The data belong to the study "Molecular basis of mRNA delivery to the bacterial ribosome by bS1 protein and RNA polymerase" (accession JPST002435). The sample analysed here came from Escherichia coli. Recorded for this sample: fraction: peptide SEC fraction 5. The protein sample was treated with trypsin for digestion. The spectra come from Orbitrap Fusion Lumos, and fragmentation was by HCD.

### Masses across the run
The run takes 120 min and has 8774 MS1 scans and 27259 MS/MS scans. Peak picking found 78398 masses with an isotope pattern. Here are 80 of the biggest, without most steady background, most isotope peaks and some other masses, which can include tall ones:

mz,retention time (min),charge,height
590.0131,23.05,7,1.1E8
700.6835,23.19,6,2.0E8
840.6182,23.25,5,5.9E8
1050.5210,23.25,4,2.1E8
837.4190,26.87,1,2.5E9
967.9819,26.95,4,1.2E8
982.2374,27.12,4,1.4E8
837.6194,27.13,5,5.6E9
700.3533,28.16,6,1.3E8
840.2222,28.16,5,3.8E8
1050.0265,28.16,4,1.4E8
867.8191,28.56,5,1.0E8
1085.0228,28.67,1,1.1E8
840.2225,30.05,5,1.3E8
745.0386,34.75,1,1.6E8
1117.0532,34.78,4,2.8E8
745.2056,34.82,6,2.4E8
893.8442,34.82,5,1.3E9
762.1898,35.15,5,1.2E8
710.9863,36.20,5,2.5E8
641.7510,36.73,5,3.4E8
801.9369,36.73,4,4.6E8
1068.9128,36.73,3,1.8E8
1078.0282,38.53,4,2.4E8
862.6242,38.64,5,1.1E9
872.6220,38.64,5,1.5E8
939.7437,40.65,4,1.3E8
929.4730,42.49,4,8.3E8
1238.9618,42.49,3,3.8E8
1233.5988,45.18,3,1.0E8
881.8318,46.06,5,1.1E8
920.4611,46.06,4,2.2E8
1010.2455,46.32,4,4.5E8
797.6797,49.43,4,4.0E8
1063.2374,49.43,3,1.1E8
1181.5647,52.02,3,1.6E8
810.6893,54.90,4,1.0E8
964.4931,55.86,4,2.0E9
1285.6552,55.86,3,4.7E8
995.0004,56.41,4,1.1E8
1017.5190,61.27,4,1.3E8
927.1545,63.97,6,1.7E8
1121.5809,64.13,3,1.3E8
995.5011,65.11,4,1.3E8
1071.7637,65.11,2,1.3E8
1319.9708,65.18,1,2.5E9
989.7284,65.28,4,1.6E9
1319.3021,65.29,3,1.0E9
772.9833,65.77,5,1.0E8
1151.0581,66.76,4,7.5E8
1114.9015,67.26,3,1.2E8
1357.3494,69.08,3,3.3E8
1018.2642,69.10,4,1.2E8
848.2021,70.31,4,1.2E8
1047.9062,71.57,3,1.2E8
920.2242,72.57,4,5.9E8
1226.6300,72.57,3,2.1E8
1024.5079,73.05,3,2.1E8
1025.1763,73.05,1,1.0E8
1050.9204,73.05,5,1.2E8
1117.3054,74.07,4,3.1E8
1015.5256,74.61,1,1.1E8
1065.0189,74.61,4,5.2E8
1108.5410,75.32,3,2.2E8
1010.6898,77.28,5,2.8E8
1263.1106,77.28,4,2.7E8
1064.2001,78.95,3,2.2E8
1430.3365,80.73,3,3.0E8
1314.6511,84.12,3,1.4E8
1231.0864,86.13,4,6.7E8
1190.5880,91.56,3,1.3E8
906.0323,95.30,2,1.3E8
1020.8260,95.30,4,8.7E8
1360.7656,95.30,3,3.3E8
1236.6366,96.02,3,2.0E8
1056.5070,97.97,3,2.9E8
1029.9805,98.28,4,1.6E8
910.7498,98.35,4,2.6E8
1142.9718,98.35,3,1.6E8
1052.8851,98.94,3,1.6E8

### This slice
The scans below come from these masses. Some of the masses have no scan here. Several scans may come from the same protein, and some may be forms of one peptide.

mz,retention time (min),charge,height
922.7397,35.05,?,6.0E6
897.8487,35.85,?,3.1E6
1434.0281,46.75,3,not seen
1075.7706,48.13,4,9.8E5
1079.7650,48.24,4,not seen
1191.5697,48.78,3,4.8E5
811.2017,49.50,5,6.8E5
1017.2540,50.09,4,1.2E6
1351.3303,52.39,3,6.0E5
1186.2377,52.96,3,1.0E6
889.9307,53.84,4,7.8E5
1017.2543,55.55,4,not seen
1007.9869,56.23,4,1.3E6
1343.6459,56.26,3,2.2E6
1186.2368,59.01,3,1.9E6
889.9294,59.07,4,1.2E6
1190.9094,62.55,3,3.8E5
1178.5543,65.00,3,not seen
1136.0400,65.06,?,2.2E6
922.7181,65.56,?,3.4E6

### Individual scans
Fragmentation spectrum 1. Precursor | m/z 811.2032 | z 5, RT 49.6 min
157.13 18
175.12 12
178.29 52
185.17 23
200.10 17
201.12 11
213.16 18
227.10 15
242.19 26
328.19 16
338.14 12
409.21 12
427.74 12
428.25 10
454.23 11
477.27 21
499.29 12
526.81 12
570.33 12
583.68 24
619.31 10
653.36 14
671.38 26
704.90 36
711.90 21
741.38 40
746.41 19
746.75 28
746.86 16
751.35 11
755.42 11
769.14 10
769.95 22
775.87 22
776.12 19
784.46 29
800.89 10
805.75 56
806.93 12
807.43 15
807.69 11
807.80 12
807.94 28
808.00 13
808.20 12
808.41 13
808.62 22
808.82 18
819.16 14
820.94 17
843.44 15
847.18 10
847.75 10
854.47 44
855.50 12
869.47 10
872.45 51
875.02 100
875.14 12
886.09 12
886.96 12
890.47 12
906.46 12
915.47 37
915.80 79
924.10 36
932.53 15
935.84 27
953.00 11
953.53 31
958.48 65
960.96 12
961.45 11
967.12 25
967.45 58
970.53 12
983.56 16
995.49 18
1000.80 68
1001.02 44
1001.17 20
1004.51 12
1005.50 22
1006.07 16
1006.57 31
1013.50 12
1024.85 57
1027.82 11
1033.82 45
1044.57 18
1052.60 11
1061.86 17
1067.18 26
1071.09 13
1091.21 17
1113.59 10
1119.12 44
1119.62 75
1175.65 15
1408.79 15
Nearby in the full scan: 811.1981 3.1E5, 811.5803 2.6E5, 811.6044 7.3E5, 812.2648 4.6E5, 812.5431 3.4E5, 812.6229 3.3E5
Putative IDs:
#1 LVDVAQDLVVTEDDC(+57.02)GTHE(+14.02)GIMMTPVIEGGDVKEPLR (unlikely)
#2 LVDVAQDLVVTE(+14.02)DDC(+57.02)GTHEGIMMTPVIEGGDVKEPLR (unlikely)
#3 LVDVAQDLVVTED(+14.02)DC(+57.02)GTHEGIMMTPVIEGGDVKEPLR (unlikely)
#4 LVDVAQDLVVTEDD(+14.02)C(+57.02)GTHEGIMMTPVIEGGDVKEPLR (unlikely)
From: DNA-directed RNA polymerase subunit beta' (rpoC, P0A8T8), if the peptide is right
Marked peaks under the best match: y(1) 175.12; y(9) 970.53; y(13) 1408.79; y(13)^2+ 704.90; y(14)^2+ 755.42; y(15)^2+ 820.94; y(25)^3+ 924.10; y(26)^3+ 967.12; y(27)^3+ 1000.80; y(28)^3+ 1033.82; b(2) 213.16; b(3) 328.19; b(7) 741.38; b(8) 854.47; b(9) 953.53; b(10) 1052.60; y(14)-H2O^2+ 746.41; a(2) 185.17; prec-NH3^5+ 807.80; prec-NH3^5+ 13C 808.00; prec-NH3^5+ 13C2 808.20; prec-NH3^5+ 13C3 808.41; y(26)^3+ 13C 967.45

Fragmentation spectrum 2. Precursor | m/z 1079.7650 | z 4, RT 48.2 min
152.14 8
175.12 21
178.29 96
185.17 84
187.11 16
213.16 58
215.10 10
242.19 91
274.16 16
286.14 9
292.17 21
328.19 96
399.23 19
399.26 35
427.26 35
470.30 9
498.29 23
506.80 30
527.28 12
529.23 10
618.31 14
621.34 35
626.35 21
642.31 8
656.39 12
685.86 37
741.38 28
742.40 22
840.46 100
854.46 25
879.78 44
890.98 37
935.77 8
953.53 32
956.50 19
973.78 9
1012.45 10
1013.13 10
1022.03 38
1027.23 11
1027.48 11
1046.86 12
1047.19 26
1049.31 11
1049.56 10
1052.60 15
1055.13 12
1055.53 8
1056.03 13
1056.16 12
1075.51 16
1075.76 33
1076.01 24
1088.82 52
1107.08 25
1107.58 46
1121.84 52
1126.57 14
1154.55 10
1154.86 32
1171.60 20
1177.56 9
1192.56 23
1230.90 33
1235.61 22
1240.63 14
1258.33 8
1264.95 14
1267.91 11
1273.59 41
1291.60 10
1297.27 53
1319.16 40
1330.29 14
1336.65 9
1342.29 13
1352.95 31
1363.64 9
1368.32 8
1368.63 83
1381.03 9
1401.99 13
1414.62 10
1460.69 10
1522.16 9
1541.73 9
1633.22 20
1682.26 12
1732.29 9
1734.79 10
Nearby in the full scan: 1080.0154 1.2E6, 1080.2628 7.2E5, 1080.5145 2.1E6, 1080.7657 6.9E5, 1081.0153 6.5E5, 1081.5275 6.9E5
Putative IDs:
#1 LVDVAQDLVVTEDDC(+47.98)GTH(+15.99)EGIMMTPVIEGGDVKEPLRDR (probable)
From: DNA-directed RNA polymerase subunit beta' (rpoC, P0A8T8)
Marked peaks: y(1) 175.12; y(5) 656.39; y(8)^2+ 506.80; y(11)^2+ 621.34; y(12)^2+ 685.86; y(13)^2+ 742.40; y(15)^2+ 840.46; y(16)^2+ 890.98; y(17)^2+ 956.50; y(18)^2+ 1022.03; y(20)^2+ 1107.08; y(21)^2+ 1171.60; y(26)^3+ 973.78; y(28)^3+ 1055.13; y(29)^3+ 1088.82; y(30)^2+ 1682.26; y(30)^3+ 1121.84; y(31)^3+ 1154.86; y(32)^3+ 1192.56; y(33)^3+ 1230.90; y(34)^3+ 1273.59; y(35)^3+ 1297.27; y(36)^3+ 1330.29; y(37)^3+ 1368.63; b(2) 213.16; b(3) 328.19; b(4) 427.26; b(5) 498.29; b(6) 626.35; b(7) 741.38; b(8) 854.46; b(9) 953.53; b(10) 1052.60; a(2) 185.17; a(4) 399.26; a(5) 470.30; prec-NH3^4+ 1075.51; int(VD-CO) 187.11; int(VD) 215.10; int(DVA) 286.14; int(VIEG) 399.23; prec-NH3^4+ 13C 1075.76; prec-NH3^4+ 13C2 1076.01; y(20)^2+ 13C 1107.58

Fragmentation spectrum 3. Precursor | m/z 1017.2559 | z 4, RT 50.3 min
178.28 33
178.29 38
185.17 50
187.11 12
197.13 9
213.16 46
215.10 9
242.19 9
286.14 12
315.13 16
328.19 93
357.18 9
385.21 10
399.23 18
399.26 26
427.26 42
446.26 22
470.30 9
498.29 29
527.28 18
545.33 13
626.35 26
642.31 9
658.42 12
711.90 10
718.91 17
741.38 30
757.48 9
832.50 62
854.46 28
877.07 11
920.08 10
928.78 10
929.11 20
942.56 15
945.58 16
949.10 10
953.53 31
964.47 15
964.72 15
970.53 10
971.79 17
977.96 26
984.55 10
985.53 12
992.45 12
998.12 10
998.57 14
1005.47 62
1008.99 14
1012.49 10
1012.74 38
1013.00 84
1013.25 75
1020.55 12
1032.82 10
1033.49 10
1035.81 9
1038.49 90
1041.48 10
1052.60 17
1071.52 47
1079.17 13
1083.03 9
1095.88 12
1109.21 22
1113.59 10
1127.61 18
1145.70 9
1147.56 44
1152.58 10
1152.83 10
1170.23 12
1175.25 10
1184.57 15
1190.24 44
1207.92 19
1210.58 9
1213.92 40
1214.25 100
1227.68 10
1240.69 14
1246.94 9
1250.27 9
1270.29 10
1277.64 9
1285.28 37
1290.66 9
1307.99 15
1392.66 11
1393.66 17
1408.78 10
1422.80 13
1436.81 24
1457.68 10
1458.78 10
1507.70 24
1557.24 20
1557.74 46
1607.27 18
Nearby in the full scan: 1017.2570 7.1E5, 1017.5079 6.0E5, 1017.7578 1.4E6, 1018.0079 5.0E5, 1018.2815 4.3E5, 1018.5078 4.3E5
Putative IDs:
#1 LVDVAQDLVVTEDDC(+57.02)GTHEGIMMTPVIEGGD(+14.02)VKE(+14.02)PLR (unlikely)
#2 LVDVAQDLVVTEDDC(+57.02)GTHEGIMMTPVIE(+14.02)GGDVKE(+14.02)PLR (unlikely)
#3 LVDVAQDLVVTEDDC(+57.02)GTHEGIMMTPVIEGGDVK(+14.02)E(+14.02)PLR (unlikely)
From: DNA-directed RNA polymerase subunit beta' (rpoC, P0A8T8), if the peptide is right
Marked peaks under the best match: y(9) 998.57; y(10) 1127.61; y(11) 1240.69; y(13) 1436.81; y(13)^2+ 718.91; y(18)^2+ 985.53; y(23)^2+ 1277.64; y(25)^2+ 1392.66; y(25)^3+ 928.78; y(26)^3+ 971.79; y(27)^2+ 1507.70; y(27)^3+ 1005.47; y(28)^2+ 1557.24; y(28)^3+ 1038.49; y(29)^3+ 1071.52; y(30)^3+ 1109.21; y(31)^3+ 1147.56; y(32)^3+ 1190.24; y(33)^3+ 1213.92; y(34)^3+ 1246.94; y(35)^3+ 1285.28; b(2) 213.16; b(3) 328.19; b(4) 427.26; b(5) 498.29; b(6) 626.35; b(7) 741.38; b(8) 854.46; b(9) 953.53; b(10) 1052.60; a(2) 185.17; a(4) 399.26; a(5) 470.30; prec-H2O^4+ 1012.74; prec-NH3^4+ 1013.00; int(VD-CO) 187.11; int(PV) 197.13; int(VD) 215.10; int(DVA) 286.14; int(AQD) 315.13; int(QDL) 357.18; int(VDVA) 385.21; int(VIEG) 399.23; y(25)^3+ 13C 929.11; prec-NH3^4+ 13C 1013.25; y(33)^3+ 13C 1214.25; y(28)^2+ 13C 1557.74

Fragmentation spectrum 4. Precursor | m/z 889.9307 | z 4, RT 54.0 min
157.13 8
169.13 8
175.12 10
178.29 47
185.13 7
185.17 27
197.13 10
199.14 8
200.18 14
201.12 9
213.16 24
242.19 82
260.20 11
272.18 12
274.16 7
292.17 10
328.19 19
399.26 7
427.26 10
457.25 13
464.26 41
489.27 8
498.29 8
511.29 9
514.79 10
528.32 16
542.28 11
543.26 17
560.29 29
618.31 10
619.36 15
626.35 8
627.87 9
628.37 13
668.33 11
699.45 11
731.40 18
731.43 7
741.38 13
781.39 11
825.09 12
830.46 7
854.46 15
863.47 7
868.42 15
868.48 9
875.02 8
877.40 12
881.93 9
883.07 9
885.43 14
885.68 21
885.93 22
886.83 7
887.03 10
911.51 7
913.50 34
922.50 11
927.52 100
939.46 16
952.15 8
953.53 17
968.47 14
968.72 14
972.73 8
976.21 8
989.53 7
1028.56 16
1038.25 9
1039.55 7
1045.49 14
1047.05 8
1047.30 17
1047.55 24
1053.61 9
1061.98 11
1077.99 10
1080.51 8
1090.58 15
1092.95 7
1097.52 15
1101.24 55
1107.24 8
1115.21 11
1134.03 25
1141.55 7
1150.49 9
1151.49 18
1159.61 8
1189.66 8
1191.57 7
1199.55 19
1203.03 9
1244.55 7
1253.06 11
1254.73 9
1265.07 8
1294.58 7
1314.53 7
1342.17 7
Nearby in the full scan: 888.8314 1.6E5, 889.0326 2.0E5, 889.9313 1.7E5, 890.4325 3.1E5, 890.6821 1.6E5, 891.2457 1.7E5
Putative IDs: not identified

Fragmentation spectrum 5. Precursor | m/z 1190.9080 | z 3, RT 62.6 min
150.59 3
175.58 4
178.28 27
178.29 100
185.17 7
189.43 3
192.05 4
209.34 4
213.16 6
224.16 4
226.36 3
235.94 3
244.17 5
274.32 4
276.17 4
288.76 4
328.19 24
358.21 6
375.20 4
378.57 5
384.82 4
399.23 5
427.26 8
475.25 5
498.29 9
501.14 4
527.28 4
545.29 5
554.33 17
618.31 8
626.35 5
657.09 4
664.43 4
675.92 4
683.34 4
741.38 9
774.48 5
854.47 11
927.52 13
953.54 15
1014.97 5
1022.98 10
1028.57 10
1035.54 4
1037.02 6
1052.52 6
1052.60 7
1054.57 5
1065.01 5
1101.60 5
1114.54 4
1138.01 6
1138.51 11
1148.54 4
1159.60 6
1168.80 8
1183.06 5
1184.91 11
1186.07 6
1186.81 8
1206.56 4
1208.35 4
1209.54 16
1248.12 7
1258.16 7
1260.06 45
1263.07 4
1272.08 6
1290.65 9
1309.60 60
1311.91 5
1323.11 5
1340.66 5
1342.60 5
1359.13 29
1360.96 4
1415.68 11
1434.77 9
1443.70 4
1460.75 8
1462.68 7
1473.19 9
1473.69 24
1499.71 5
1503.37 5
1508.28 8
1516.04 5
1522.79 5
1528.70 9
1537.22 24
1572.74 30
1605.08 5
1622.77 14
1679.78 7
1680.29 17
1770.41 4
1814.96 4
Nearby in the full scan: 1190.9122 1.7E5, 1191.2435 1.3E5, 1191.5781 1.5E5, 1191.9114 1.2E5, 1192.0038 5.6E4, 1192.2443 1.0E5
Compared with scan 2, the neutral mass is about 745.33 Da lighter. Recurring here: that scan's b(3), b(4), b(5), b(6), b(7), b(8), b(9) and b(10). Shifted by that mass, divided by the ion's charge: that scan's y(30)^2+ to 1309.60 (y(24)^2+ here).
Putative IDs:
#1 LVDVAQDLVVTE(+14.02)DDC(+57.02)GTHEGIMMTPVIE(+14.02)GGDVK (likely)
From: DNA-directed RNA polymerase subunit beta' (rpoC, P0A8T8), if the peptide is right
Marked peaks: y(5) 475.25; y(6) 618.31; y(9) 927.52; y(10) 1028.57; y(11) 1159.60; y(12) 1290.65; y(14) 1460.75; y(19)^2+ 1022.98; y(21)^2+ 1138.01; y(22)^2+ 1209.54; y(23)^2+ 1260.06; y(24)^2+ 1309.60; y(25)^2+ 1359.13; y(26)^2+ 1415.68; y(27)^2+ 1473.19; y(28)^2+ 1537.22; y(29)^2+ 1572.74; y(31)^2+ 1679.78; b(2) 213.16; b(3) 328.19; b(4) 427.26; b(5) 498.29; b(6) 626.35; b(7) 741.38; b(8) 854.47; b(9) 953.54; b(10) 1052.60; b(22)^2+ 1206.56; b(23)^2+ 1272.08; y(28)-NH3^2+ 1528.70; b(23)-H2O^2+ 1263.07; a(2) 185.17; prec-H2O^3+ 1184.91; y(21)^2+ 13C 1138.51; y(27)^2+ 13C 1473.69; y(31)^2+ 13C 1680.29

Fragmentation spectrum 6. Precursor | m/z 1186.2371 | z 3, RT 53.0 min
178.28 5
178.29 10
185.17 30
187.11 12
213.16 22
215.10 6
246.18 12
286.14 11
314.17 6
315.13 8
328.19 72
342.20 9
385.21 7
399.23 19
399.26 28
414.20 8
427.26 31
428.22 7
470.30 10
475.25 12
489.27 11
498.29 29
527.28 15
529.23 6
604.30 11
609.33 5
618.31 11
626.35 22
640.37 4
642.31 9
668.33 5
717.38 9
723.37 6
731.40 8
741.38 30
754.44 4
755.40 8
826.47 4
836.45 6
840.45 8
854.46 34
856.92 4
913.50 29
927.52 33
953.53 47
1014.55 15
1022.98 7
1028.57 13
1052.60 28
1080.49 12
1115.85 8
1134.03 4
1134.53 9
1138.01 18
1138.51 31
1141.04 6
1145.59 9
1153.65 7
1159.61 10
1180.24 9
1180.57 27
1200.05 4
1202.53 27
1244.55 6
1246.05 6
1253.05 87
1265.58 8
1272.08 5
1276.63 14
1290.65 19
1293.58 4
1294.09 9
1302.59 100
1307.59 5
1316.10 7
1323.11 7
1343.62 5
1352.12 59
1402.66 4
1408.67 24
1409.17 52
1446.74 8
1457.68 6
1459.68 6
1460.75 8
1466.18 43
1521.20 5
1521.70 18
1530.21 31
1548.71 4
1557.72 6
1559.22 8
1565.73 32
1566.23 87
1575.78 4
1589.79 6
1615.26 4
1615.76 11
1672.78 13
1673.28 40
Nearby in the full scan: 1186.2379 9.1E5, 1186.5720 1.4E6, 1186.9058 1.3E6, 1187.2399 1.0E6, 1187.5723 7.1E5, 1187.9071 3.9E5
Against scan 2, the neutral mass is about 759.34 Da lighter. The peaks in common include that scan's b(3), b(4), b(5), b(6), b(7), b(8), b(9) and b(10). Shifted by that mass, divided by the ion's charge: that scan's y(30)^2+ to 1302.59 (y(24)^2+ here).
Putative IDs:
#1 LVDVAQDLVVTEDDC(+71.04)GTHEGIMMTPVIEGGDVK (likely)
From: DNA-directed RNA polymerase subunit beta' (rpoC, P0A8T8), if the peptide is right
Marked peaks: y(2) 246.18; y(5) 475.25; y(6) 604.30; y(7) 717.38; y(9) 913.50; y(10) 1014.55; y(11) 1145.59; y(12) 1276.63; y(14) 1446.74; y(15) 1575.78; y(16)^2+ 856.92; y(19)^2+ 1022.98; y(20)^2+ 1080.49; y(21)^2+ 1138.01; y(22)^2+ 1202.53; y(23)^2+ 1253.05; y(24)^2+ 1302.59; y(25)^2+ 1352.12; y(26)^2+ 1408.67; y(27)^2+ 1466.18; y(28)^2+ 1530.21; y(29)^2+ 1565.73; y(30)^2+ 1615.26; y(31)^2+ 1672.78; b(2) 213.16; b(3) 328.19; b(4) 427.26; b(5) 498.29; b(6) 626.35; b(7) 741.38; b(8) 854.46; b(9) 953.53; b(10) 1052.60; b(11) 1153.65; b(21)^2+ 1141.04; b(23)^2+ 1272.08; y(23)-NH3^2+ 1244.55; y(24)-H2O^2+ 1293.58; y(24)-NH3^2+ 1294.09; y(25)-NH3^2+ 1343.62; y(27)-NH3^2+ 1457.68; y(28)-H2O^2+ 1521.20; y(28)-NH3^2+ 1521.70; b(6)-NH3 609.33; b(7)-H2O 723.37; b(8)-H2O 836.45; a(2) 185.17; a(4) 399.26; a(5) 470.30; a(8) 826.47; prec-H2O^3+ 1180.24; prec-NH3^3+ 1180.57; int(VD-CO) 187.11; int(VD) 215.10; int(DVA) 286.14; int(VDV) 314.17; int(AQD) 315.13; int(VIE) 342.20; int(VDVA) 385.21; int(VIEG) 399.23; int(DVAQ) 414.20; int(AQDL) 428.22; y(21)^2+ 13C 1138.51; y(26)^2+ 13C 1409.17; y(29)^2+ 13C 1566.23; y(30)^2+ 13C 1615.76; y(31)^2+ 13C 1673.28

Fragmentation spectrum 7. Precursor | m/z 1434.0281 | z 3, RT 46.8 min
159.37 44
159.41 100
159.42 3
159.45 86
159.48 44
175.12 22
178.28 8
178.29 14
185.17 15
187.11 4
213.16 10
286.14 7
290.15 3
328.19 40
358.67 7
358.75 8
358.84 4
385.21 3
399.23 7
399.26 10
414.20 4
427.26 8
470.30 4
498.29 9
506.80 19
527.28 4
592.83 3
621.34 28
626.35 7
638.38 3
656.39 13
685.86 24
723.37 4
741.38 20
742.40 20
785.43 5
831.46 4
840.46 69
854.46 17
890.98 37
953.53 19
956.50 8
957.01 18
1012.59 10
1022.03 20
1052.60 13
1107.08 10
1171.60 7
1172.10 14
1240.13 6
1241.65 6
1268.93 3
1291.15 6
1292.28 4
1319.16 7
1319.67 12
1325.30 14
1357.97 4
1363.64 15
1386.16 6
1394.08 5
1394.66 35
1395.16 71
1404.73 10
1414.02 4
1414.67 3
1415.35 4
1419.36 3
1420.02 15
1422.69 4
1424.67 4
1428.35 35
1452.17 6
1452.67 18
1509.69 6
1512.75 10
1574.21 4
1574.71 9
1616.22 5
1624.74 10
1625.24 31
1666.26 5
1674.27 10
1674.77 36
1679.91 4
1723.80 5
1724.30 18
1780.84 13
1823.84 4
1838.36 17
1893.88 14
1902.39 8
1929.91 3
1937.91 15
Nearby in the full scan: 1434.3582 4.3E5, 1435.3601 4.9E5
Relative to scan 2, the neutral mass is about 15.97 Da lighter. Recurring here: that scan's y(12)^2+, y(13)^2+, y(15)^2+, y(16)^2+, y(17)^2+, y(18)^2+, y(20)^2+ and y(21)^2+. Shifted by that mass, divided by the ion's charge: that scan's y(30)^2+ to 1674.27.
Putative IDs:
#1 LVDVAQDLVVTEDDC(+47.98)GTHEGIMMTPVIEGGDVKEPLRDR (probable)
From: DNA-directed RNA polymerase subunit beta' (rpoC, P0A8T8)
Marked peaks: y(1) 175.12; y(2) 290.15; y(5) 656.39; y(6) 785.43; y(8) 1012.59; y(8)^2+ 506.80; y(10)^2+ 592.83; y(11)^2+ 621.34; y(12)^2+ 685.86; y(13)^2+ 742.40; y(15) 1679.91; y(15)^2+ 840.46; y(16)^2+ 890.98; y(17)^2+ 956.50; y(18)^2+ 1022.03; y(20)^2+ 1107.08; y(21)^2+ 1171.60; y(22)^2+ 1240.13; y(24)^2+ 1319.16; y(25)^2+ 1394.66; y(26)^2+ 1452.17; y(27)^2+ 1509.69; y(28)^2+ 1574.21; y(29)^2+ 1624.74; y(30)^2+ 1674.27; y(31)^2+ 1723.80; b(2) 213.16; b(3) 328.19; b(4) 427.26; b(5) 498.29; b(6) 626.35; b(7) 741.38; b(8) 854.46; b(9) 953.53; b(10) 1052.60; b(14) 1512.75; y(5)-H2O 638.38; y(15)-H2O^2+ 831.46; y(25)-NH3^2+ 1386.16; y(29)-NH3^2+ 1616.22; b(7)-H2O 723.37; a(2) 185.17; a(4) 399.26; a(5) 470.30; prec-NH3^3+ 1428.35; int(DVA) 286.14; int(VDVA) 385.21; int(VIEG) 399.23; int(DVAQ) 414.20; y(21)^2+ 13C 1172.10; y(24)^2+ 13C 1319.67; y(25)^2+ 13C 1395.16; y(26)^2+ 13C 1452.67; y(28)^2+ 13C 1574.71; y(29)^2+ 13C 1625.24; y(30)^2+ 13C 1674.77

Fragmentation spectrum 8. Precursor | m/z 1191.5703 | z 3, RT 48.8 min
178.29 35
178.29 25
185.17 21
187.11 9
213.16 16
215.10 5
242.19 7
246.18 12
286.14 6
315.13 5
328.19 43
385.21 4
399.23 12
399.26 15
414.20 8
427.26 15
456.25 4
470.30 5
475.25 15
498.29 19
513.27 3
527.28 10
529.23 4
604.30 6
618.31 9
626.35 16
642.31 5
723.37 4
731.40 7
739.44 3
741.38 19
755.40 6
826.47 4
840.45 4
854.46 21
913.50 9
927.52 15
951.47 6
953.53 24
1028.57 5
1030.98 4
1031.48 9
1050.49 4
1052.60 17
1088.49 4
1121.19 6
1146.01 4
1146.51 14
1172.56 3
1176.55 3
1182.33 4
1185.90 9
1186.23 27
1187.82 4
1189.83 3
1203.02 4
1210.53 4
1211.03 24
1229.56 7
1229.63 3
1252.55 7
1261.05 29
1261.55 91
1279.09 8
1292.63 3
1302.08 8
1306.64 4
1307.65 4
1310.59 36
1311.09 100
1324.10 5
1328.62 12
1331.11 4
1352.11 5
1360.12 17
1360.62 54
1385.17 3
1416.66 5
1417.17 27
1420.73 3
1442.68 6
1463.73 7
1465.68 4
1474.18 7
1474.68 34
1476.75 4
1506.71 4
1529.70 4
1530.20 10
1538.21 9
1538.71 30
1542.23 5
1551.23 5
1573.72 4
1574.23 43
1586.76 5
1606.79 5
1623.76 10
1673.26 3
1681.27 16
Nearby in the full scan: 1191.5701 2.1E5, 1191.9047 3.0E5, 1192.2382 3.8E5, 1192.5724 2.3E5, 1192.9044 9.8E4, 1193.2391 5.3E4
Putative IDs:
#1 LVDVAQDLVVTEDDC(+57.02)GTHEGIM(+15.99)MTPVIE(+14.02)GGDVK (possible)
#2 LVDVAQDLVVTEDDC(+57.02)GTHEGIMM(+15.99)TPVIE(+14.02)GGDVK (possible)
From: DNA-directed RNA polymerase subunit beta' (rpoC, P0A8T8)
Marked peaks under the best match: y(2) 246.18; y(5) 475.25; y(6) 618.31; y(7) 731.40; y(9) 927.52; y(10) 1028.57; y(12) 1306.64; y(14) 1476.75; y(19)^2+ 1030.98; y(20)^2+ 1088.49; y(21)^2+ 1146.01; y(22)^2+ 1210.53; y(23)^2+ 1261.05; y(24)^2+ 1310.59; y(25)^2+ 1360.12; y(26)^2+ 1416.66; y(27)^2+ 1474.18; y(28)^2+ 1538.21; y(29)^2+ 1573.72; b(2) 213.16; b(3) 328.19; b(4) 427.26; b(5) 498.29; b(6) 626.35; b(7) 741.38; b(8) 854.46; b(9) 953.53; b(10) 1052.60; y(23)-NH3^2+ 1252.55; y(24)-NH3^2+ 1302.08; y(28)-NH3^2+ 1529.70; b(7)-H2O 723.37; a(2) 185.17; a(4) 399.26; a(5) 470.30; a(8) 826.47; prec-NH3^3+ 1185.90; int(DVA) 286.14; int(AQD) 315.13; int(VDVA) 385.21; int(DVAQ) 414.20; int(QDLV) 456.25; prec-NH3^3+ 13C 1186.23; y(12) 13C 1307.65; y(24)^2+ 13C 1311.09; y(28)-NH3^2+ 13C 1530.20; y(28)^2+ 13C 1538.71

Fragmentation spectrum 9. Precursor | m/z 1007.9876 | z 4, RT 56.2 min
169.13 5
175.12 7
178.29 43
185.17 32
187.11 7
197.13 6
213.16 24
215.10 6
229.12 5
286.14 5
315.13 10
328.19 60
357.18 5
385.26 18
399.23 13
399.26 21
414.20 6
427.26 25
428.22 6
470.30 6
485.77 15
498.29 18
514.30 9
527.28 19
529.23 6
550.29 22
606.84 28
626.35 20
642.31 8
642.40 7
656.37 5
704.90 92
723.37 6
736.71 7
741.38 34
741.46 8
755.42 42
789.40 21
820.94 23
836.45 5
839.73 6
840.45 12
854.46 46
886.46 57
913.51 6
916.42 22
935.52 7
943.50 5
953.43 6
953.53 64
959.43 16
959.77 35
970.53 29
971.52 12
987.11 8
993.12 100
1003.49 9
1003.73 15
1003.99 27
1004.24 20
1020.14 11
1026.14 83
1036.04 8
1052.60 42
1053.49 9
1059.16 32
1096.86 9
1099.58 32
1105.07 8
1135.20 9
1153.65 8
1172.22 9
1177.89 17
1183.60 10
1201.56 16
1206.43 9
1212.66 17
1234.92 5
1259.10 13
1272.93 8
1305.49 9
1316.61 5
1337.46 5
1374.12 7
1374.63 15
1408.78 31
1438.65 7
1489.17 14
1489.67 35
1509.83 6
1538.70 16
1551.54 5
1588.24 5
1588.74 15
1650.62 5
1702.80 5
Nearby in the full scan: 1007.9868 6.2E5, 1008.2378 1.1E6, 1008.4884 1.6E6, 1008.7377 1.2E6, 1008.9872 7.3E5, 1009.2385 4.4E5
Against scan 7, the neutral mass is about 271.14 Da lighter. Recurring here: that scan's b(4), b(5), b(6), b(7), b(8), b(9), b(10) and y(1). Shifted by that mass, divided by the ion's charge: scan 7's y(6) to 514.30 (y(4) here), y(8) to 741.46 (y(6) here), y(11)^2+ to 485.77 (y(9)^2+ here), y(12)^2+ to 550.29 (y(10)^2+ here), y(13)^2+ to 606.84 (y(11)^2+ here).
Putative IDs:
#1 LVDVAQDLVVTEDDC(+47.98)GTHEGIMMTPVIEGGDVKEPLR (probable)
From: DNA-directed RNA polymerase subunit beta' (rpoC, P0A8T8)
Marked peaks: y(1) 175.12; y(3) 385.26; y(4) 514.30; y(5) 642.40; y(6) 741.46; y(8) 913.51; y(9) 970.53; y(9)^2+ 485.77; y(10) 1099.58; y(10)^2+ 550.29; y(11) 1212.66; y(11)^2+ 606.84; y(12)^2+ 656.37; y(13) 1408.78; y(13)^2+ 704.90; y(14) 1509.83; y(14)^2+ 755.42; y(15)^2+ 820.94; y(16)^2+ 886.46; y(18)^2+ 971.52; y(19)^2+ 1036.04; y(20)^3+ 736.71; y(22)^2+ 1183.60; y(22)^3+ 789.40; y(23)^2+ 1259.10; y(23)^3+ 839.73; y(24)^2+ 1316.61; y(25)^2+ 1374.12; y(25)^3+ 916.42; y(26)^2+ 1438.65; y(26)^3+ 959.43; y(27)^2+ 1489.17; y(27)^3+ 993.12; y(28)^2+ 1538.70; y(28)^3+ 1026.14; y(29)^2+ 1588.24; y(29)^3+ 1059.16; y(30)^3+ 1096.86; y(31)^3+ 1135.20; y(32)^3+ 1177.89; y(33)^3+ 1201.56; y(35)^3+ 1272.93; b(2) 213.16; b(3) 328.19; b(4) 427.26; b(5) 498.29; b(6) 626.35; b(7) 741.38; b(8) 854.46; b(9) 953.53; b(10) 1052.60; b(11) 1153.65; b(7)-H2O 723.37; b(8)-H2O 836.45; b(9)-H2O 935.52; a(2) 185.17; a(4) 399.26; a(5) 470.30; prec-H2O^4+ 1003.49; prec-NH3^4+ 1003.73; int(PV-CO) 169.13; int(VD-CO) 187.11; int(PV) 197.13; int(VD) 215.10; int(DL) 229.12; int(DVA) 286.14; int(AQD) 315.13; int(QDL) 357.18; int(VIEG) 399.23; int(DVAQ) 414.20; int(AQDL) 428.22; y(26)^3+ 13C 959.77; prec-NH3^4+ 13C 1003.99; prec-NH3^4+ 13C2 1004.24; y(25)^2+ 13C 1374.63; y(27)^2+ 13C 1489.67; y(29)^2+ 13C 1588.74

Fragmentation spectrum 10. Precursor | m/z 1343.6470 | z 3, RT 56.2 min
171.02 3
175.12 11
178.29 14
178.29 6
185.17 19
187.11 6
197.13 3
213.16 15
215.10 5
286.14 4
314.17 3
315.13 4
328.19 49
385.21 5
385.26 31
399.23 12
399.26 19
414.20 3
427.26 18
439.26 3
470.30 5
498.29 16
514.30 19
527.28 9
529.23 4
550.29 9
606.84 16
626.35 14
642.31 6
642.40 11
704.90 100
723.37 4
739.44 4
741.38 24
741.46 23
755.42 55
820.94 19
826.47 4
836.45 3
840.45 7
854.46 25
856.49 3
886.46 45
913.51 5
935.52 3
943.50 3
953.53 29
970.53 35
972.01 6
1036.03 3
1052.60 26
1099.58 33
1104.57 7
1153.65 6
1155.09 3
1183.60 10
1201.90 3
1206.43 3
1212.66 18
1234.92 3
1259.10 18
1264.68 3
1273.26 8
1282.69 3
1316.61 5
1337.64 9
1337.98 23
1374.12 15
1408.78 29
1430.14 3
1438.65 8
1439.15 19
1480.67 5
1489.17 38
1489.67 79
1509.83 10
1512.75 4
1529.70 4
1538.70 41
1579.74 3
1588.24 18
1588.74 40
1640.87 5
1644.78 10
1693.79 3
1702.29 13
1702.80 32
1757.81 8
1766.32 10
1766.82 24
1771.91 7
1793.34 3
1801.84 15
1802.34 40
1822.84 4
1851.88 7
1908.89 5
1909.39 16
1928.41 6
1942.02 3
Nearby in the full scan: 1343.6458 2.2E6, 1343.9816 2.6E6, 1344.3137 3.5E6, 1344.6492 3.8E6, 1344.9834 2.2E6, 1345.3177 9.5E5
The same neutral mass as scan 9, at another charge and at about the same time. Recurring here: that scan's y(22)^2+, y(23)^2+, y(24)^2+, y(25)^2+, y(26)^2+, y(27)^2+, y(28)^2+ and y(29)^2+.
Putative IDs:
#1 LVDVAQDLVVTEDDC(+47.98)GTHEGIMMTPVIEGGDVKEPLR (probable)
From: DNA-directed RNA polymerase subunit beta' (rpoC, P0A8T8)
Marked peaks: y(1) 175.12; y(3) 385.26; y(4) 514.30; y(5) 642.40; y(6) 741.46; y(7) 856.49; y(8) 913.51; y(9) 970.53; y(10) 1099.58; y(10)^2+ 550.29; y(11) 1212.66; y(11)^2+ 606.84; y(13) 1408.78; y(13)^2+ 704.90; y(14) 1509.83; y(14)^2+ 755.42; y(15) 1640.87; y(15)^2+ 820.94; y(16) 1771.91; y(16)^2+ 886.46; y(18) 1942.02; y(19)^2+ 1036.03; y(20)^2+ 1104.57; y(21)^2+ 1155.09; y(22)^2+ 1183.60; y(23)^2+ 1259.10; y(24)^2+ 1316.61; y(25)^2+ 1374.12; y(26)^2+ 1438.65; y(27)^2+ 1489.17; y(28)^2+ 1538.70; y(29)^2+ 1588.24; y(30)^2+ 1644.78; y(31)^2+ 1702.29; y(32)^2+ 1766.32; y(33)^2+ 1801.84; y(35)^2+ 1908.89; b(2) 213.16; b(3) 328.19; b(4) 427.26; b(5) 498.29; b(6) 626.35; b(7) 741.38; b(8) 854.46; b(9) 953.53; b(10) 1052.60; b(11) 1153.65; b(12) 1282.69; b(14) 1512.75; b(34)^2+ 1822.84; y(26)-NH3^2+ 1430.14; y(27)-NH3^2+ 1480.67; y(28)-H2O^2+ 1529.70; y(29)-NH3^2+ 1579.74; y(31)-NH3^2+ 1693.79; y(32)-NH3^2+ 1757.81; y(33)-NH3^2+ 1793.34; b(7)-H2O 723.37; b(8)-H2O 836.45; b(9)-H2O 935.52; b(12)-H2O 1264.68; a(2) 185.17; a(4) 399.26; a(5) 470.30; a(8) 826.47; prec-H2O^3+ 1337.64; prec-NH3^3+ 1337.98; int(VD-CO) 187.11; int(PV) 197.13; int(VD) 215.10; int(DVA) 286.14; int(VDV) 314.17; int(AQD) 315.13; int(VDVA) 385.21; int(VIEG) 399.23; int(DVAQ) 414.20; int(PVIE) 439.26; y(26)^2+ 13C 1439.15; y(27)^2+ 13C 1489.67; y(29)^2+ 13C 1588.74; y(31)^2+ 13C 1702.80; y(32)^2+ 13C 1766.82; y(33)^2+ 13C 1802.34; y(35)^2+ 13C 1909.39

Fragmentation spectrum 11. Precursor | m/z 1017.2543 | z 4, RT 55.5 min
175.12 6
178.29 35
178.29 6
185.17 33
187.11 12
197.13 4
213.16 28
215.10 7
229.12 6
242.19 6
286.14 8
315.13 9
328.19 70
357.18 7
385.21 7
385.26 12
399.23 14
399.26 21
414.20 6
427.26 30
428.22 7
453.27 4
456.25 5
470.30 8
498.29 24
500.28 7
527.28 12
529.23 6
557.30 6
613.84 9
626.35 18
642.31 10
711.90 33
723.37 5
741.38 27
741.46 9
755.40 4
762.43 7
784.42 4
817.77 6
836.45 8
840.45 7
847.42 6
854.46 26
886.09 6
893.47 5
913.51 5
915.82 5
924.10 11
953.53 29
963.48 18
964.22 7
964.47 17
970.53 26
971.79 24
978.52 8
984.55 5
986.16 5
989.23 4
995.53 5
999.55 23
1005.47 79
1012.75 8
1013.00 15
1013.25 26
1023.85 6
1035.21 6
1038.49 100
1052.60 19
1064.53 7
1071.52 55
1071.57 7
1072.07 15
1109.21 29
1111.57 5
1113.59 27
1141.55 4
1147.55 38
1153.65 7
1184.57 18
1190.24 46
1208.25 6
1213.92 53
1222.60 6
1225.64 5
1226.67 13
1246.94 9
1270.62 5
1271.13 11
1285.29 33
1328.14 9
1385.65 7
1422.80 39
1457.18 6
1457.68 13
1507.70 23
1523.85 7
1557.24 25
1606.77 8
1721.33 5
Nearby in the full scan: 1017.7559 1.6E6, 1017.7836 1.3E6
Relative to scan 9, the neutral mass is about 37.07 Da heavier. The peaks in common include scan 9's b(9), b(10), b(11), y(1), y(3), y(6), y(8) and y(9). Shifted by that mass, divided by the ion's charge: that scan's y(26)^2+ to 1457.18, y(26)^3+ to 971.79, y(27)^2+ to 1507.70, y(27)^3+ to 1005.47, y(28)^2+ to 1557.24.
Putative IDs:
#1 LVDVAQDLVVTE(+14.02)DDC(+57.02)GTHEGIMMTPVIE(+14.02)GGDVKEPLR (likely)
#2 LVDVAQDLVVTED(+14.02)DC(+57.02)GTHEGIMMTPVIE(+14.02)GGDVKEPLR (unlikely)
From: DNA-directed RNA polymerase subunit beta' (rpoC, P0A8T8)
Marked peaks under the best match: y(1) 175.12; y(3) 385.26; y(6) 741.46; y(8) 913.51; y(9) 970.53; y(10) 1113.59; y(10)^2+ 557.30; y(11) 1226.67; y(11)^2+ 613.84; y(13) 1422.80; y(13)^2+ 711.90; y(14) 1523.85; y(14)^2+ 762.43; y(16)^2+ 893.47; y(18)^2+ 978.52; y(20)^2+ 1111.57; y(23)^2+ 1270.62; y(23)^3+ 847.42; y(24)^2+ 1328.14; y(25)^2+ 1385.65; y(25)^3+ 924.10; y(26)^2+ 1457.18; y(26)^3+ 971.79; y(27)^2+ 1507.70; y(27)^3+ 1005.47; y(28)^2+ 1557.24; y(28)^3+ 1038.49; y(29)^2+ 1606.77; y(29)^3+ 1071.52; y(30)^3+ 1109.21; y(31)^3+ 1147.55; y(32)^3+ 1190.24; y(33)^3+ 1213.92; y(34)^3+ 1246.94; y(35)^3+ 1285.29; y(35)^4+ 964.22; b(2) 213.16; b(3) 328.19; b(4) 427.26; b(5) 498.29; b(6) 626.35; b(7) 741.38; b(8) 854.46; b(9) 953.53; b(10) 1052.60; b(11) 1153.65; b(7)-H2O 723.37; b(8)-H2O 836.45; a(2) 185.17; a(4) 399.26; a(5) 470.30; prec-H2O^4+ 1012.75; prec-NH3^4+ 1013.00; int(VD-CO) 187.11; int(PV) 197.13; int(VD) 215.10; int(DL) 229.12; int(DVA) 286.14; int(AQD) 315.13; int(QDL) 357.18; int(VDVA) 385.21; int(DVAQ) 414.20; int(AQDL) 428.22; int(PVIE(+14.02)) 453.27; int(QDLV) 456.25; y(35)^4+ 13C 964.47; prec-NH3^4+ 13C 1013.25; y(23)^2+ 13C 1271.13; y(26)^2+ 13C 1457.68

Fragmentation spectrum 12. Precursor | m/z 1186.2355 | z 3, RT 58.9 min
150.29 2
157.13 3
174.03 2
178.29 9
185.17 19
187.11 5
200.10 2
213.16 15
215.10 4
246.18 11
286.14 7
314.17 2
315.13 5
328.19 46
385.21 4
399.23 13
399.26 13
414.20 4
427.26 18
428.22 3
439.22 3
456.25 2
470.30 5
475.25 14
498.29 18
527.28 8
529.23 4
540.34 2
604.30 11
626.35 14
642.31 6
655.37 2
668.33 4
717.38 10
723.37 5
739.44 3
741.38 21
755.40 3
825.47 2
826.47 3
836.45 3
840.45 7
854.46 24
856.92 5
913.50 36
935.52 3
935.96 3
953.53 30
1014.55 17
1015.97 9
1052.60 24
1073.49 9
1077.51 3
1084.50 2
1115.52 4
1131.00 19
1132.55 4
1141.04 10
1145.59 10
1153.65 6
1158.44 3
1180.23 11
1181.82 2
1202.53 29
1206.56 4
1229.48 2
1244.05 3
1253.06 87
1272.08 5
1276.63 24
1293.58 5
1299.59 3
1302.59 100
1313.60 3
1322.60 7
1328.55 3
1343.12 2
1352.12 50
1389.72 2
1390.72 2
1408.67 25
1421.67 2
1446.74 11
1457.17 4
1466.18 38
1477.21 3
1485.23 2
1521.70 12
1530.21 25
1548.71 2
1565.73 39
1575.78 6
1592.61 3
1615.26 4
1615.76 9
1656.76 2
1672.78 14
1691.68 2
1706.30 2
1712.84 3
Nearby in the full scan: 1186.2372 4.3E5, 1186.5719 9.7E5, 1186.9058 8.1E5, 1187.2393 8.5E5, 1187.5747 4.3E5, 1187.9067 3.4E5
Compared with scan 10, the neutral mass is about 472.23 Da lighter. Recurring here: scan 10's b(4), b(5), b(6), b(7), b(8), b(9), b(10) and b(11). Moved by the same mass, divided by the ion's charge: scan 10's y(26)^2+ to 1202.53 (y(22)^2+ here), y(27)^2+ to 1253.06 (y(23)^2+ here), y(28)^2+ to 1302.59 (y(24)^2+ here), y(29)^2+ to 1352.12 (y(25)^2+ here), y(30)^2+ to 1408.67 (y(26)^2+ here).
Putative IDs:
#1 LVDVAQDLVVTE(+14.02)DDC(+57.02)GTHEGIMMTPVIEGGDVK (probable)
From: DNA-directed RNA polymerase subunit beta' (rpoC, P0A8T8)
Marked peaks: y(2) 246.18; y(5) 475.25; y(6) 604.30; y(7) 717.38; y(9) 913.50; y(10) 1014.55; y(11) 1145.59; y(12) 1276.63; y(13) 1389.72; y(14) 1446.74; y(15) 1575.78; y(16) 1712.84; y(16)^2+ 856.92; y(18)^2+ 935.96; y(19)^2+ 1015.97; y(20)^2+ 1073.49; y(21)^2+ 1131.00; y(22)^2+ 1202.53; y(23)^2+ 1253.06; y(24)^2+ 1302.59; y(25)^2+ 1352.12; y(26)^2+ 1408.67; y(27)^2+ 1466.18; y(28)^2+ 1530.21; y(29)^2+ 1565.73; y(30)^2+ 1615.26; y(31)^2+ 1672.78; y(31)^3+ 1115.52; b(2) 213.16; b(3) 328.19; b(4) 427.26; b(5) 498.29; b(6) 626.35; b(7) 741.38; b(8) 854.46; b(9) 953.53; b(10) 1052.60; b(11) 1153.65; b(20)^2+ 1084.50; b(21)^2+ 1141.04; b(22)^2+ 1206.56; b(23)^2+ 1272.08; b(24)^2+ 1322.60; b(27)^2+ 1477.21; y(23)-H2O^2+ 1244.05; y(24)-H2O^2+ 1293.58; y(25)-H2O^2+ 1343.12; y(27)-H2O^2+ 1457.17; y(28)-NH3^2+ 1521.70; b(7)-H2O 723.37; b(8)-H2O 836.45; b(9)-H2O 935.52; b(24)-H2O^2+ 1313.60; a(2) 185.17; a(4) 399.26; a(5) 470.30; a(8) 826.47; prec-H2O^3+ 1180.23; int(VD-CO) 187.11; int(AQ) 200.10; int(VD) 215.10; int(DVA) 286.14; int(VDV) 314.17; int(AQD) 315.13; int(VDVA) 385.21; int(VIEG) 399.23; int(DVAQ) 414.20; int(AQDL) 428.22; int(QDLV) 456.25; y(13) 13C 1390.72; y(30)^2+ 13C 1615.76

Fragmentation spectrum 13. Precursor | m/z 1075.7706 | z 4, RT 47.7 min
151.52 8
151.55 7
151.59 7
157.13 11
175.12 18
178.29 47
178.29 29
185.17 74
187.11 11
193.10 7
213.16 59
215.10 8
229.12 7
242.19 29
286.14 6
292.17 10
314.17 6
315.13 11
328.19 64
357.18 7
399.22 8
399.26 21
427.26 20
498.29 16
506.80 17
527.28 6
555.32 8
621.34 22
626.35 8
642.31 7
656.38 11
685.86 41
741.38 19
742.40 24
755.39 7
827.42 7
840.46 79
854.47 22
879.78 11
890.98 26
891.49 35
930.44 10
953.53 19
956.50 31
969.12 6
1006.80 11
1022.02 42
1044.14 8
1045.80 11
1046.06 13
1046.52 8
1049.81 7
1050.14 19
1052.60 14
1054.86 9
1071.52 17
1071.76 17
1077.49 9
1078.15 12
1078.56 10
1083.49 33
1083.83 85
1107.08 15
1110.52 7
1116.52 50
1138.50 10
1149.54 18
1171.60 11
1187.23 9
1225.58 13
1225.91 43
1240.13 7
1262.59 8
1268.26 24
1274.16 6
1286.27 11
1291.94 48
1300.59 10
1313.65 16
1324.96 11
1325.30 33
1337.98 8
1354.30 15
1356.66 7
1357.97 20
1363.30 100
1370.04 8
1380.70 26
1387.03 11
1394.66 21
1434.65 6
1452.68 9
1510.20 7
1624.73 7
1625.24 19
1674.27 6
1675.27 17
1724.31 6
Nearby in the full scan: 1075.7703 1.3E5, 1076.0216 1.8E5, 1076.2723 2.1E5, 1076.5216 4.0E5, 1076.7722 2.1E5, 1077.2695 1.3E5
The same neutral mass as scan 7, in a different charge state. Shared peaks include scan 7's y(17)^2+, y(18)^2+, y(20)^2+, y(21)^2+, y(22)^2+, y(25)^2+, y(29)^2+ and y(30)^2+.
Putative IDs:
#1 LVDVAQDLVVTEDDC(+47.98)GTHEGIMMTPVIEGGDVKEPLRDR (probable)
From: DNA-directed RNA polymerase subunit beta' (rpoC, P0A8T8)
Marked peaks: y(1) 175.12; y(5) 656.38; y(8)^2+ 506.80; y(11)^2+ 621.34; y(12)^2+ 685.86; y(13)^2+ 742.40; y(15)^2+ 840.46; y(16)^2+ 890.98; y(17)^2+ 956.50; y(18)^2+ 1022.02; y(19)^2+ 1078.56; y(20)^2+ 1107.08; y(21)^2+ 1171.60; y(22)^2+ 1240.13; y(24)^3+ 879.78; y(25)^2+ 1394.66; y(27)^3+ 1006.80; y(28)^3+ 1049.81; y(29)^2+ 1624.73; y(29)^3+ 1083.49; y(30)^2+ 1674.27; y(30)^3+ 1116.52; y(31)^3+ 1149.54; y(32)^3+ 1187.23; y(33)^3+ 1225.58; y(34)^3+ 1268.26; y(35)^3+ 1291.94; y(36)^3+ 1324.96; y(37)^3+ 1363.30; b(2) 213.16; b(3) 328.19; b(4) 427.26; b(5) 498.29; b(6) 626.35; b(7) 741.38; b(8) 854.47; b(9) 953.53; b(10) 1052.60; b(13)-NH3 1380.70; a(2) 185.17; a(4) 399.26; prec-NH3^4+ 1071.52; int(VD-CO) 187.11; int(VD) 215.10; int(DL) 229.12; int(DVA) 286.14; int(VDV) 314.17; int(AQD) 315.13; int(QDL) 357.18; int(VIEG) 399.22; y(16)^2+ 13C 891.49; y(28)^3+ 13C 1050.14; prec-NH3^4+ 13C 1071.76; y(29)^3+ 13C 1083.83; y(33)^3+ 13C 1225.91; y(36)^3+ 13C 1325.30; y(29)^2+ 13C 1625.24

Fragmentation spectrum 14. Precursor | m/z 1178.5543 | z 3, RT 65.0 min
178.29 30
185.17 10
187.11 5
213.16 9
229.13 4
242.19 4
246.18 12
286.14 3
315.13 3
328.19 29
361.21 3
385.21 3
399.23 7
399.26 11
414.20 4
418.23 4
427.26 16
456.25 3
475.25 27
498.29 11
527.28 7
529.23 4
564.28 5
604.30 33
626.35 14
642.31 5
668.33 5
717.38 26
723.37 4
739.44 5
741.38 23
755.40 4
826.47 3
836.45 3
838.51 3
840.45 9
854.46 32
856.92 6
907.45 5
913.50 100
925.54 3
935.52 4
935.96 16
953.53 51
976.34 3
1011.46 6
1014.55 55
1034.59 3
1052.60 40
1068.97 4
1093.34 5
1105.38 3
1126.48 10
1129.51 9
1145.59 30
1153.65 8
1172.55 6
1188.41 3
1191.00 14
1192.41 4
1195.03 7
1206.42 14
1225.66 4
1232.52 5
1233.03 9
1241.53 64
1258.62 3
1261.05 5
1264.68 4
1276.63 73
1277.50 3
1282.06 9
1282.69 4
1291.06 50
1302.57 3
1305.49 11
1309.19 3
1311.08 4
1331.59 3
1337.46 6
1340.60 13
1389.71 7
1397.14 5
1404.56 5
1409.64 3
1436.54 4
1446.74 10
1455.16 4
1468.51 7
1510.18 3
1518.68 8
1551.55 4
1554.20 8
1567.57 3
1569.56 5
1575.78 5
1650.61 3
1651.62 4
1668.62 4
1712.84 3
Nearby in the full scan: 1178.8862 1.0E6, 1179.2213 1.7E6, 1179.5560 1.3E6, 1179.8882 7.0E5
Compared with scan 10, the neutral mass is about 495.28 Da lighter. Recurring here: that scan's b(5), b(6), b(7), b(8), b(9), b(10), b(11) and b(12). Shifted by that mass: scan 10's y(6) to 246.18 (y(2) here), y(7) to 361.21 (y(3) here), y(8) to 418.23 (y(4) here), y(9) to 475.25 (y(5) here), y(10) to 604.30 (y(6) here).
Putative IDs:
#1 LVDVAQDLVVTEDDC(+47.98)GTHEGIMMTPVIEGGDVK (probable)
From: DNA-directed RNA polymerase subunit beta' (rpoC, P0A8T8)
Marked peaks: y(2) 246.18; y(3) 361.21; y(4) 418.23; y(5) 475.25; y(6) 604.30; y(7) 717.38; y(9) 913.50; y(10) 1014.55; y(11) 1145.59; y(12) 1276.63; y(13) 1389.71; y(14) 1446.74; y(15) 1575.78; y(16) 1712.84; y(16)^2+ 856.92; y(17)^2+ 907.45; y(18)^2+ 935.96; y(19)^2+ 1011.46; y(20)^2+ 1068.97; y(21)^2+ 1126.48; y(22)^2+ 1191.00; y(23)^2+ 1241.53; y(24)^2+ 1291.06; y(25)^2+ 1340.60; y(26)^2+ 1397.14; y(28)^2+ 1518.68; y(29)^2+ 1554.20; b(2) 213.16; b(3) 328.19; b(4) 427.26; b(5) 498.29; b(6) 626.35; b(7) 741.38; b(8) 854.46; b(9) 953.53; b(10) 1052.60; b(11) 1153.65; b(12) 1282.69; b(21)^2+ 1129.51; b(22)^2+ 1195.03; b(24)^2+ 1311.08; y(12)-H2O 1258.62; y(23)-H2O^2+ 1232.52; y(23)-NH3^2+ 1233.03; y(24)-H2O^2+ 1282.06; y(25)-H2O^2+ 1331.59; y(28)-NH3^2+ 1510.18; b(7)-H2O 723.37; b(8)-H2O 836.45; b(9)-H2O 935.52; b(10)-H2O 1034.59; b(12)-H2O 1264.68; b(24)-NH3^2+ 1302.57; a(2) 185.17; a(4) 399.26; a(8) 826.47; a(9) 925.54; prec-H2O^3+ 1172.55; int(DVA) 286.14; int(AQD) 315.13; int(VDVA) 385.21; int(VIEG) 399.23; int(DVAQ) 414.20; int(QDLV) 456.25

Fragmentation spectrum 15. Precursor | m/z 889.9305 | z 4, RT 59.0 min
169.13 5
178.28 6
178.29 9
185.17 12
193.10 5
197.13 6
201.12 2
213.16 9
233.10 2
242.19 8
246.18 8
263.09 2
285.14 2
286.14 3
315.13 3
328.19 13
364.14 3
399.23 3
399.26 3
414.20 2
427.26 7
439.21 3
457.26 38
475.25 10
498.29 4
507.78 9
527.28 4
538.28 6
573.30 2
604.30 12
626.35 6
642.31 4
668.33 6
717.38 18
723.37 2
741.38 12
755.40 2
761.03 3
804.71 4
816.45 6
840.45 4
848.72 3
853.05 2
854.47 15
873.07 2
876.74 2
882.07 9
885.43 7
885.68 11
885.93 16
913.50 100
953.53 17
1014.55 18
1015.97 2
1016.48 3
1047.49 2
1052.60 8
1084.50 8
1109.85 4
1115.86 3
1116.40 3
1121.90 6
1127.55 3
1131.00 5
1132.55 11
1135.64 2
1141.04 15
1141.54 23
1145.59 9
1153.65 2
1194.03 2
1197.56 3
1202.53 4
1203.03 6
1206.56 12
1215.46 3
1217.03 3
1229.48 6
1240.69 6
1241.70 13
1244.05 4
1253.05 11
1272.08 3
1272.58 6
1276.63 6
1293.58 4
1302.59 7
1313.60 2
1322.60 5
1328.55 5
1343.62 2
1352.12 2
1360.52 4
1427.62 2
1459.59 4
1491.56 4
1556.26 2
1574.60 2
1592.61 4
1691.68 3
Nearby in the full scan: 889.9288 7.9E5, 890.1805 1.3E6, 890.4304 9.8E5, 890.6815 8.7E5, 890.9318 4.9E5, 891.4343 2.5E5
Same neutral mass as scan 12, at another charge and at about the same time. The peaks in common include that scan's y(11), y(12), y(19)^2+, y(21)^2+, y(22)^2+, y(23)^2+, y(24)^2+ and y(25)^2+.
Putative IDs:
#1 LVDVAQDLVVTE(+14.02)DDC(+57.02)GTHEGIMMTPVIEGGDVK (likely)
From: DNA-directed RNA polymerase subunit beta' (rpoC, P0A8T8), if the peptide is right
Marked peaks: y(2) 246.18; y(5) 475.25; y(6) 604.30; y(7) 717.38; y(8) 816.45; y(9) 913.50; y(9)^2+ 457.26; y(10) 1014.55; y(10)^2+ 507.78; y(11) 1145.59; y(11)^2+ 573.30; y(12) 1276.63; y(19)^2+ 1015.97; y(21)^2+ 1131.00; y(22)^2+ 1202.53; y(23)^2+ 1253.05; y(24)^2+ 1302.59; y(25)^2+ 1352.12; b(2) 213.16; b(3) 328.19; b(4) 427.26; b(5) 498.29; b(6) 626.35; b(7) 741.38; b(8) 854.47; b(9) 953.53; b(10) 1052.60; b(11) 1153.65; b(20)^2+ 1084.50; b(21)^2+ 1141.04; b(22)^2+ 1206.56; b(23)^2+ 1272.08; b(24)^2+ 1322.60; y(22)-NH3^2+ 1194.03; y(23)-H2O^2+ 1244.05; y(24)-H2O^2+ 1293.58; y(25)-NH3^2+ 1343.62; b(7)-H2O 723.37; b(11)-H2O 1135.64; b(22)-H2O^2+ 1197.56; b(24)-H2O^2+ 1313.60; a(2) 185.17; a(4) 399.26; prec-H2O^4+ 885.43; prec-NH3^4+ 885.68; int(PV-CO) 169.13; int(PV) 197.13; int(VT) 201.12; int(MT) 233.10; int(MM) 263.09; int(DVA) 286.14; int(AQD) 315.13; int(MMT) 364.14; int(VIEG) 399.23; int(DVAQ) 414.20; prec-NH3^4+ 13C 885.93; y(19)^2+ 13C 1016.48; b(21)^2+ 13C 1141.54; y(22)^2+ 13C 1203.03; b(23)^2+ 13C 1272.58

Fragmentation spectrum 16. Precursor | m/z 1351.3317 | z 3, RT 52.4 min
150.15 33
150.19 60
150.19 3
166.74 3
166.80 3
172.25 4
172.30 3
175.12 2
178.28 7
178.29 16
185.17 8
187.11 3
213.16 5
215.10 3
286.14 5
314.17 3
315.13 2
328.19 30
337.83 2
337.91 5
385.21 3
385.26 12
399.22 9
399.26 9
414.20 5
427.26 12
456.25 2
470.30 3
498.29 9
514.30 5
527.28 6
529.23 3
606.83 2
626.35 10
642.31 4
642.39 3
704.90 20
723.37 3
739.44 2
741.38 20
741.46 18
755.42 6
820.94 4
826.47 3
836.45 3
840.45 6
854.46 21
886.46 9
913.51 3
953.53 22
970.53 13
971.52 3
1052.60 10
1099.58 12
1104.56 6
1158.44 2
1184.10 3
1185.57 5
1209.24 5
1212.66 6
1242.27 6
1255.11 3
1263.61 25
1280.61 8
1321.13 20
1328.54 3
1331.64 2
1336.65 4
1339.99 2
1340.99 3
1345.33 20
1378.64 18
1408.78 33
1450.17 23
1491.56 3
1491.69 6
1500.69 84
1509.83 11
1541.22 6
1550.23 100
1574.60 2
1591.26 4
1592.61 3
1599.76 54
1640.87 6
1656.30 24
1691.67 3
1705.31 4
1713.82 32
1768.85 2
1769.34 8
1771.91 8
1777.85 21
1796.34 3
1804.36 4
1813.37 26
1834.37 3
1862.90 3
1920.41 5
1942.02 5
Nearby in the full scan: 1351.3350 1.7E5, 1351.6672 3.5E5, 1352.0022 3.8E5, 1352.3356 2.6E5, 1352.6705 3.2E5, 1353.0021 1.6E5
Against scan 12, the neutral mass is about 495.29 Da heavier. The peaks in common include scan 12's b(3), b(4), b(5), b(6), b(7), b(8), b(9) and b(10). Shifted by that mass: scan 12's y(2) to 741.46 (y(6) here), y(5) to 970.53 (y(9) here), y(6) to 1099.58 (y(10) here), y(7) to 1212.66 (y(11) here), y(9) to 1408.78 (y(13) here).
Putative IDs:
#1 LVDVAQDLVVTE(+14.02)DDC(+57.02)GTHEGIMMTPVIEGGDVKEPLR (probable)
From: DNA-directed RNA polymerase subunit beta' (rpoC, P0A8T8)
Marked peaks: y(1) 175.12; y(3) 385.26; y(4) 514.30; y(5) 642.39; y(6) 741.46; y(8) 913.51; y(9) 970.53; y(10) 1099.58; y(11) 1212.66; y(11)^2+ 606.83; y(13) 1408.78; y(13)^2+ 704.90; y(14) 1509.83; y(14)^2+ 755.42; y(15) 1640.87; y(15)^2+ 820.94; y(16) 1771.91; y(16)^2+ 886.46; y(18) 1942.02; y(18)^2+ 971.52; y(20)^2+ 1104.56; y(23)^2+ 1263.61; y(24)^2+ 1321.13; y(25)^2+ 1378.64; y(26)^2+ 1450.17; y(27)^2+ 1500.69; y(28)^2+ 1550.23; y(29)^2+ 1599.76; y(30)^2+ 1656.30; y(31)^2+ 1713.82; y(32)^2+ 1777.85; y(33)^2+ 1813.37; y(34)^2+ 1862.90; y(34)^3+ 1242.27; y(35)^2+ 1920.41; y(35)^3+ 1280.61; b(2) 213.16; b(3) 328.19; b(4) 427.26; b(5) 498.29; b(6) 626.35; b(7) 741.38; b(8) 854.46; b(9) 953.53; b(10) 1052.60; b(34)^2+ 1834.37; y(23)-NH3^2+ 1255.11; y(27)-H2O^2+ 1491.69; y(28)-H2O^2+ 1541.22; y(29)-NH3^2+ 1591.26; y(31)-NH3^2+ 1705.31; y(32)-H2O^2+ 1768.85; y(32)-NH3^2+ 1769.34; y(33)-H2O^2+ 1804.36; b(7)-H2O 723.37; b(8)-H2O 836.45; a(2) 185.17; a(4) 399.26; a(5) 470.30; a(8) 826.47; prec-H2O^3+ 1345.33; int(VD-CO) 187.11; int(VD) 215.10; int(DVA) 286.14; int(VDV) 314.17; int(AQD) 315.13; int(VDVA) 385.21; int(VIEG) 399.22; int(DVAQ) 414.20; int(QDLV) 456.25

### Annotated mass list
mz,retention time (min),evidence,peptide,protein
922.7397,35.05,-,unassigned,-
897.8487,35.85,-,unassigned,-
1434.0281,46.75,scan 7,LVDVAQDLVVTEDDC(+47.98)GTHEGIMMTPVIEGGDVKEPLRDR,rpoC
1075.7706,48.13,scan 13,LVDVAQDLVVTEDDC(+47.98)GTHEGIMMTPVIEGGDVKEPLRDR,rpoC
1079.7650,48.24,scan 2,LVDVAQDLVVTEDDC(+47.98)GTH(+15.99)EGIMMTPVIEGGDVKEPLRDR,rpoC
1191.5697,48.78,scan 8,LVDVAQDLVVTEDDC(+57.02)GTHEGIM(+15.99)MTPVIE(+14.02)GGDVK (site uncertain),rpoC
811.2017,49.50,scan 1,LVDVAQDLVVTEDDC(+57.02)GTHE(+14.02)GIMMTPVIEGGDVKEPLR (only a guess),"rpoC, if the peptide is right"
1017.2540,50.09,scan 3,LVDVAQDLVVTEDDC(+57.02)GTHEGIMMTPVIEGGD(+14.02)VKE(+14.02)PLR (only a guess),"rpoC, if the peptide is right"
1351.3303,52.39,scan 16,LVDVAQDLVVTE(+14.02)DDC(+57.02)GTHEGIMMTPVIEGGDVKEPLR,rpoC
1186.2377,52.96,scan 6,LVDVAQDLVVTEDDC(+71.04)GTHEGIMMTPVIEGGDVK (uncertain),"rpoC, if the peptide is right"
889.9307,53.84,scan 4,unassigned,-
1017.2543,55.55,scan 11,LVDVAQDLVVTE(+14.02)DDC(+57.02)GTHEGIMMTPVIE(+14.02)GGDVKEPLR (site uncertain),rpoC
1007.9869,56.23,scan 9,LVDVAQDLVVTEDDC(+47.98)GTHEGIMMTPVIEGGDVKEPLR,rpoC
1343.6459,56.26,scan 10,LVDVAQDLVVTEDDC(+47.98)GTHEGIMMTPVIEGGDVKEPLR,rpoC
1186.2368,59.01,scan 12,LVDVAQDLVVTE(+14.02)DDC(+57.02)GTHEGIMMTPVIEGGDVK,rpoC
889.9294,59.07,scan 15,LVDVAQDLVVTE(+14.02)DDC(+57.02)GTHEGIMMTPVIEGGDVK (uncertain),"rpoC, if the peptide is right"
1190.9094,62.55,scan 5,LVDVAQDLVVTE(+14.02)DDC(+57.02)GTHEGIMMTPVIE(+14.02)GGDVK (uncertain),"rpoC, if the peptide is right"
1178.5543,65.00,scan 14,LVDVAQDLVVTEDDC(+47.98)GTHEGIMMTPVIEGGDVK,rpoC
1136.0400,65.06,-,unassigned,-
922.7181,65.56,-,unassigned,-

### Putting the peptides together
- Scans 2, 7, 8, 9, 10, 11, 12, 13, 14 and 16: 3 peptides of DNA-directed RNA polymerase subunit beta' (rpoC, P0A8T8). These scans cover residues 800-838 of its 1407 residues. Scans 1, 3, 5, 6 and 15 may belong here too.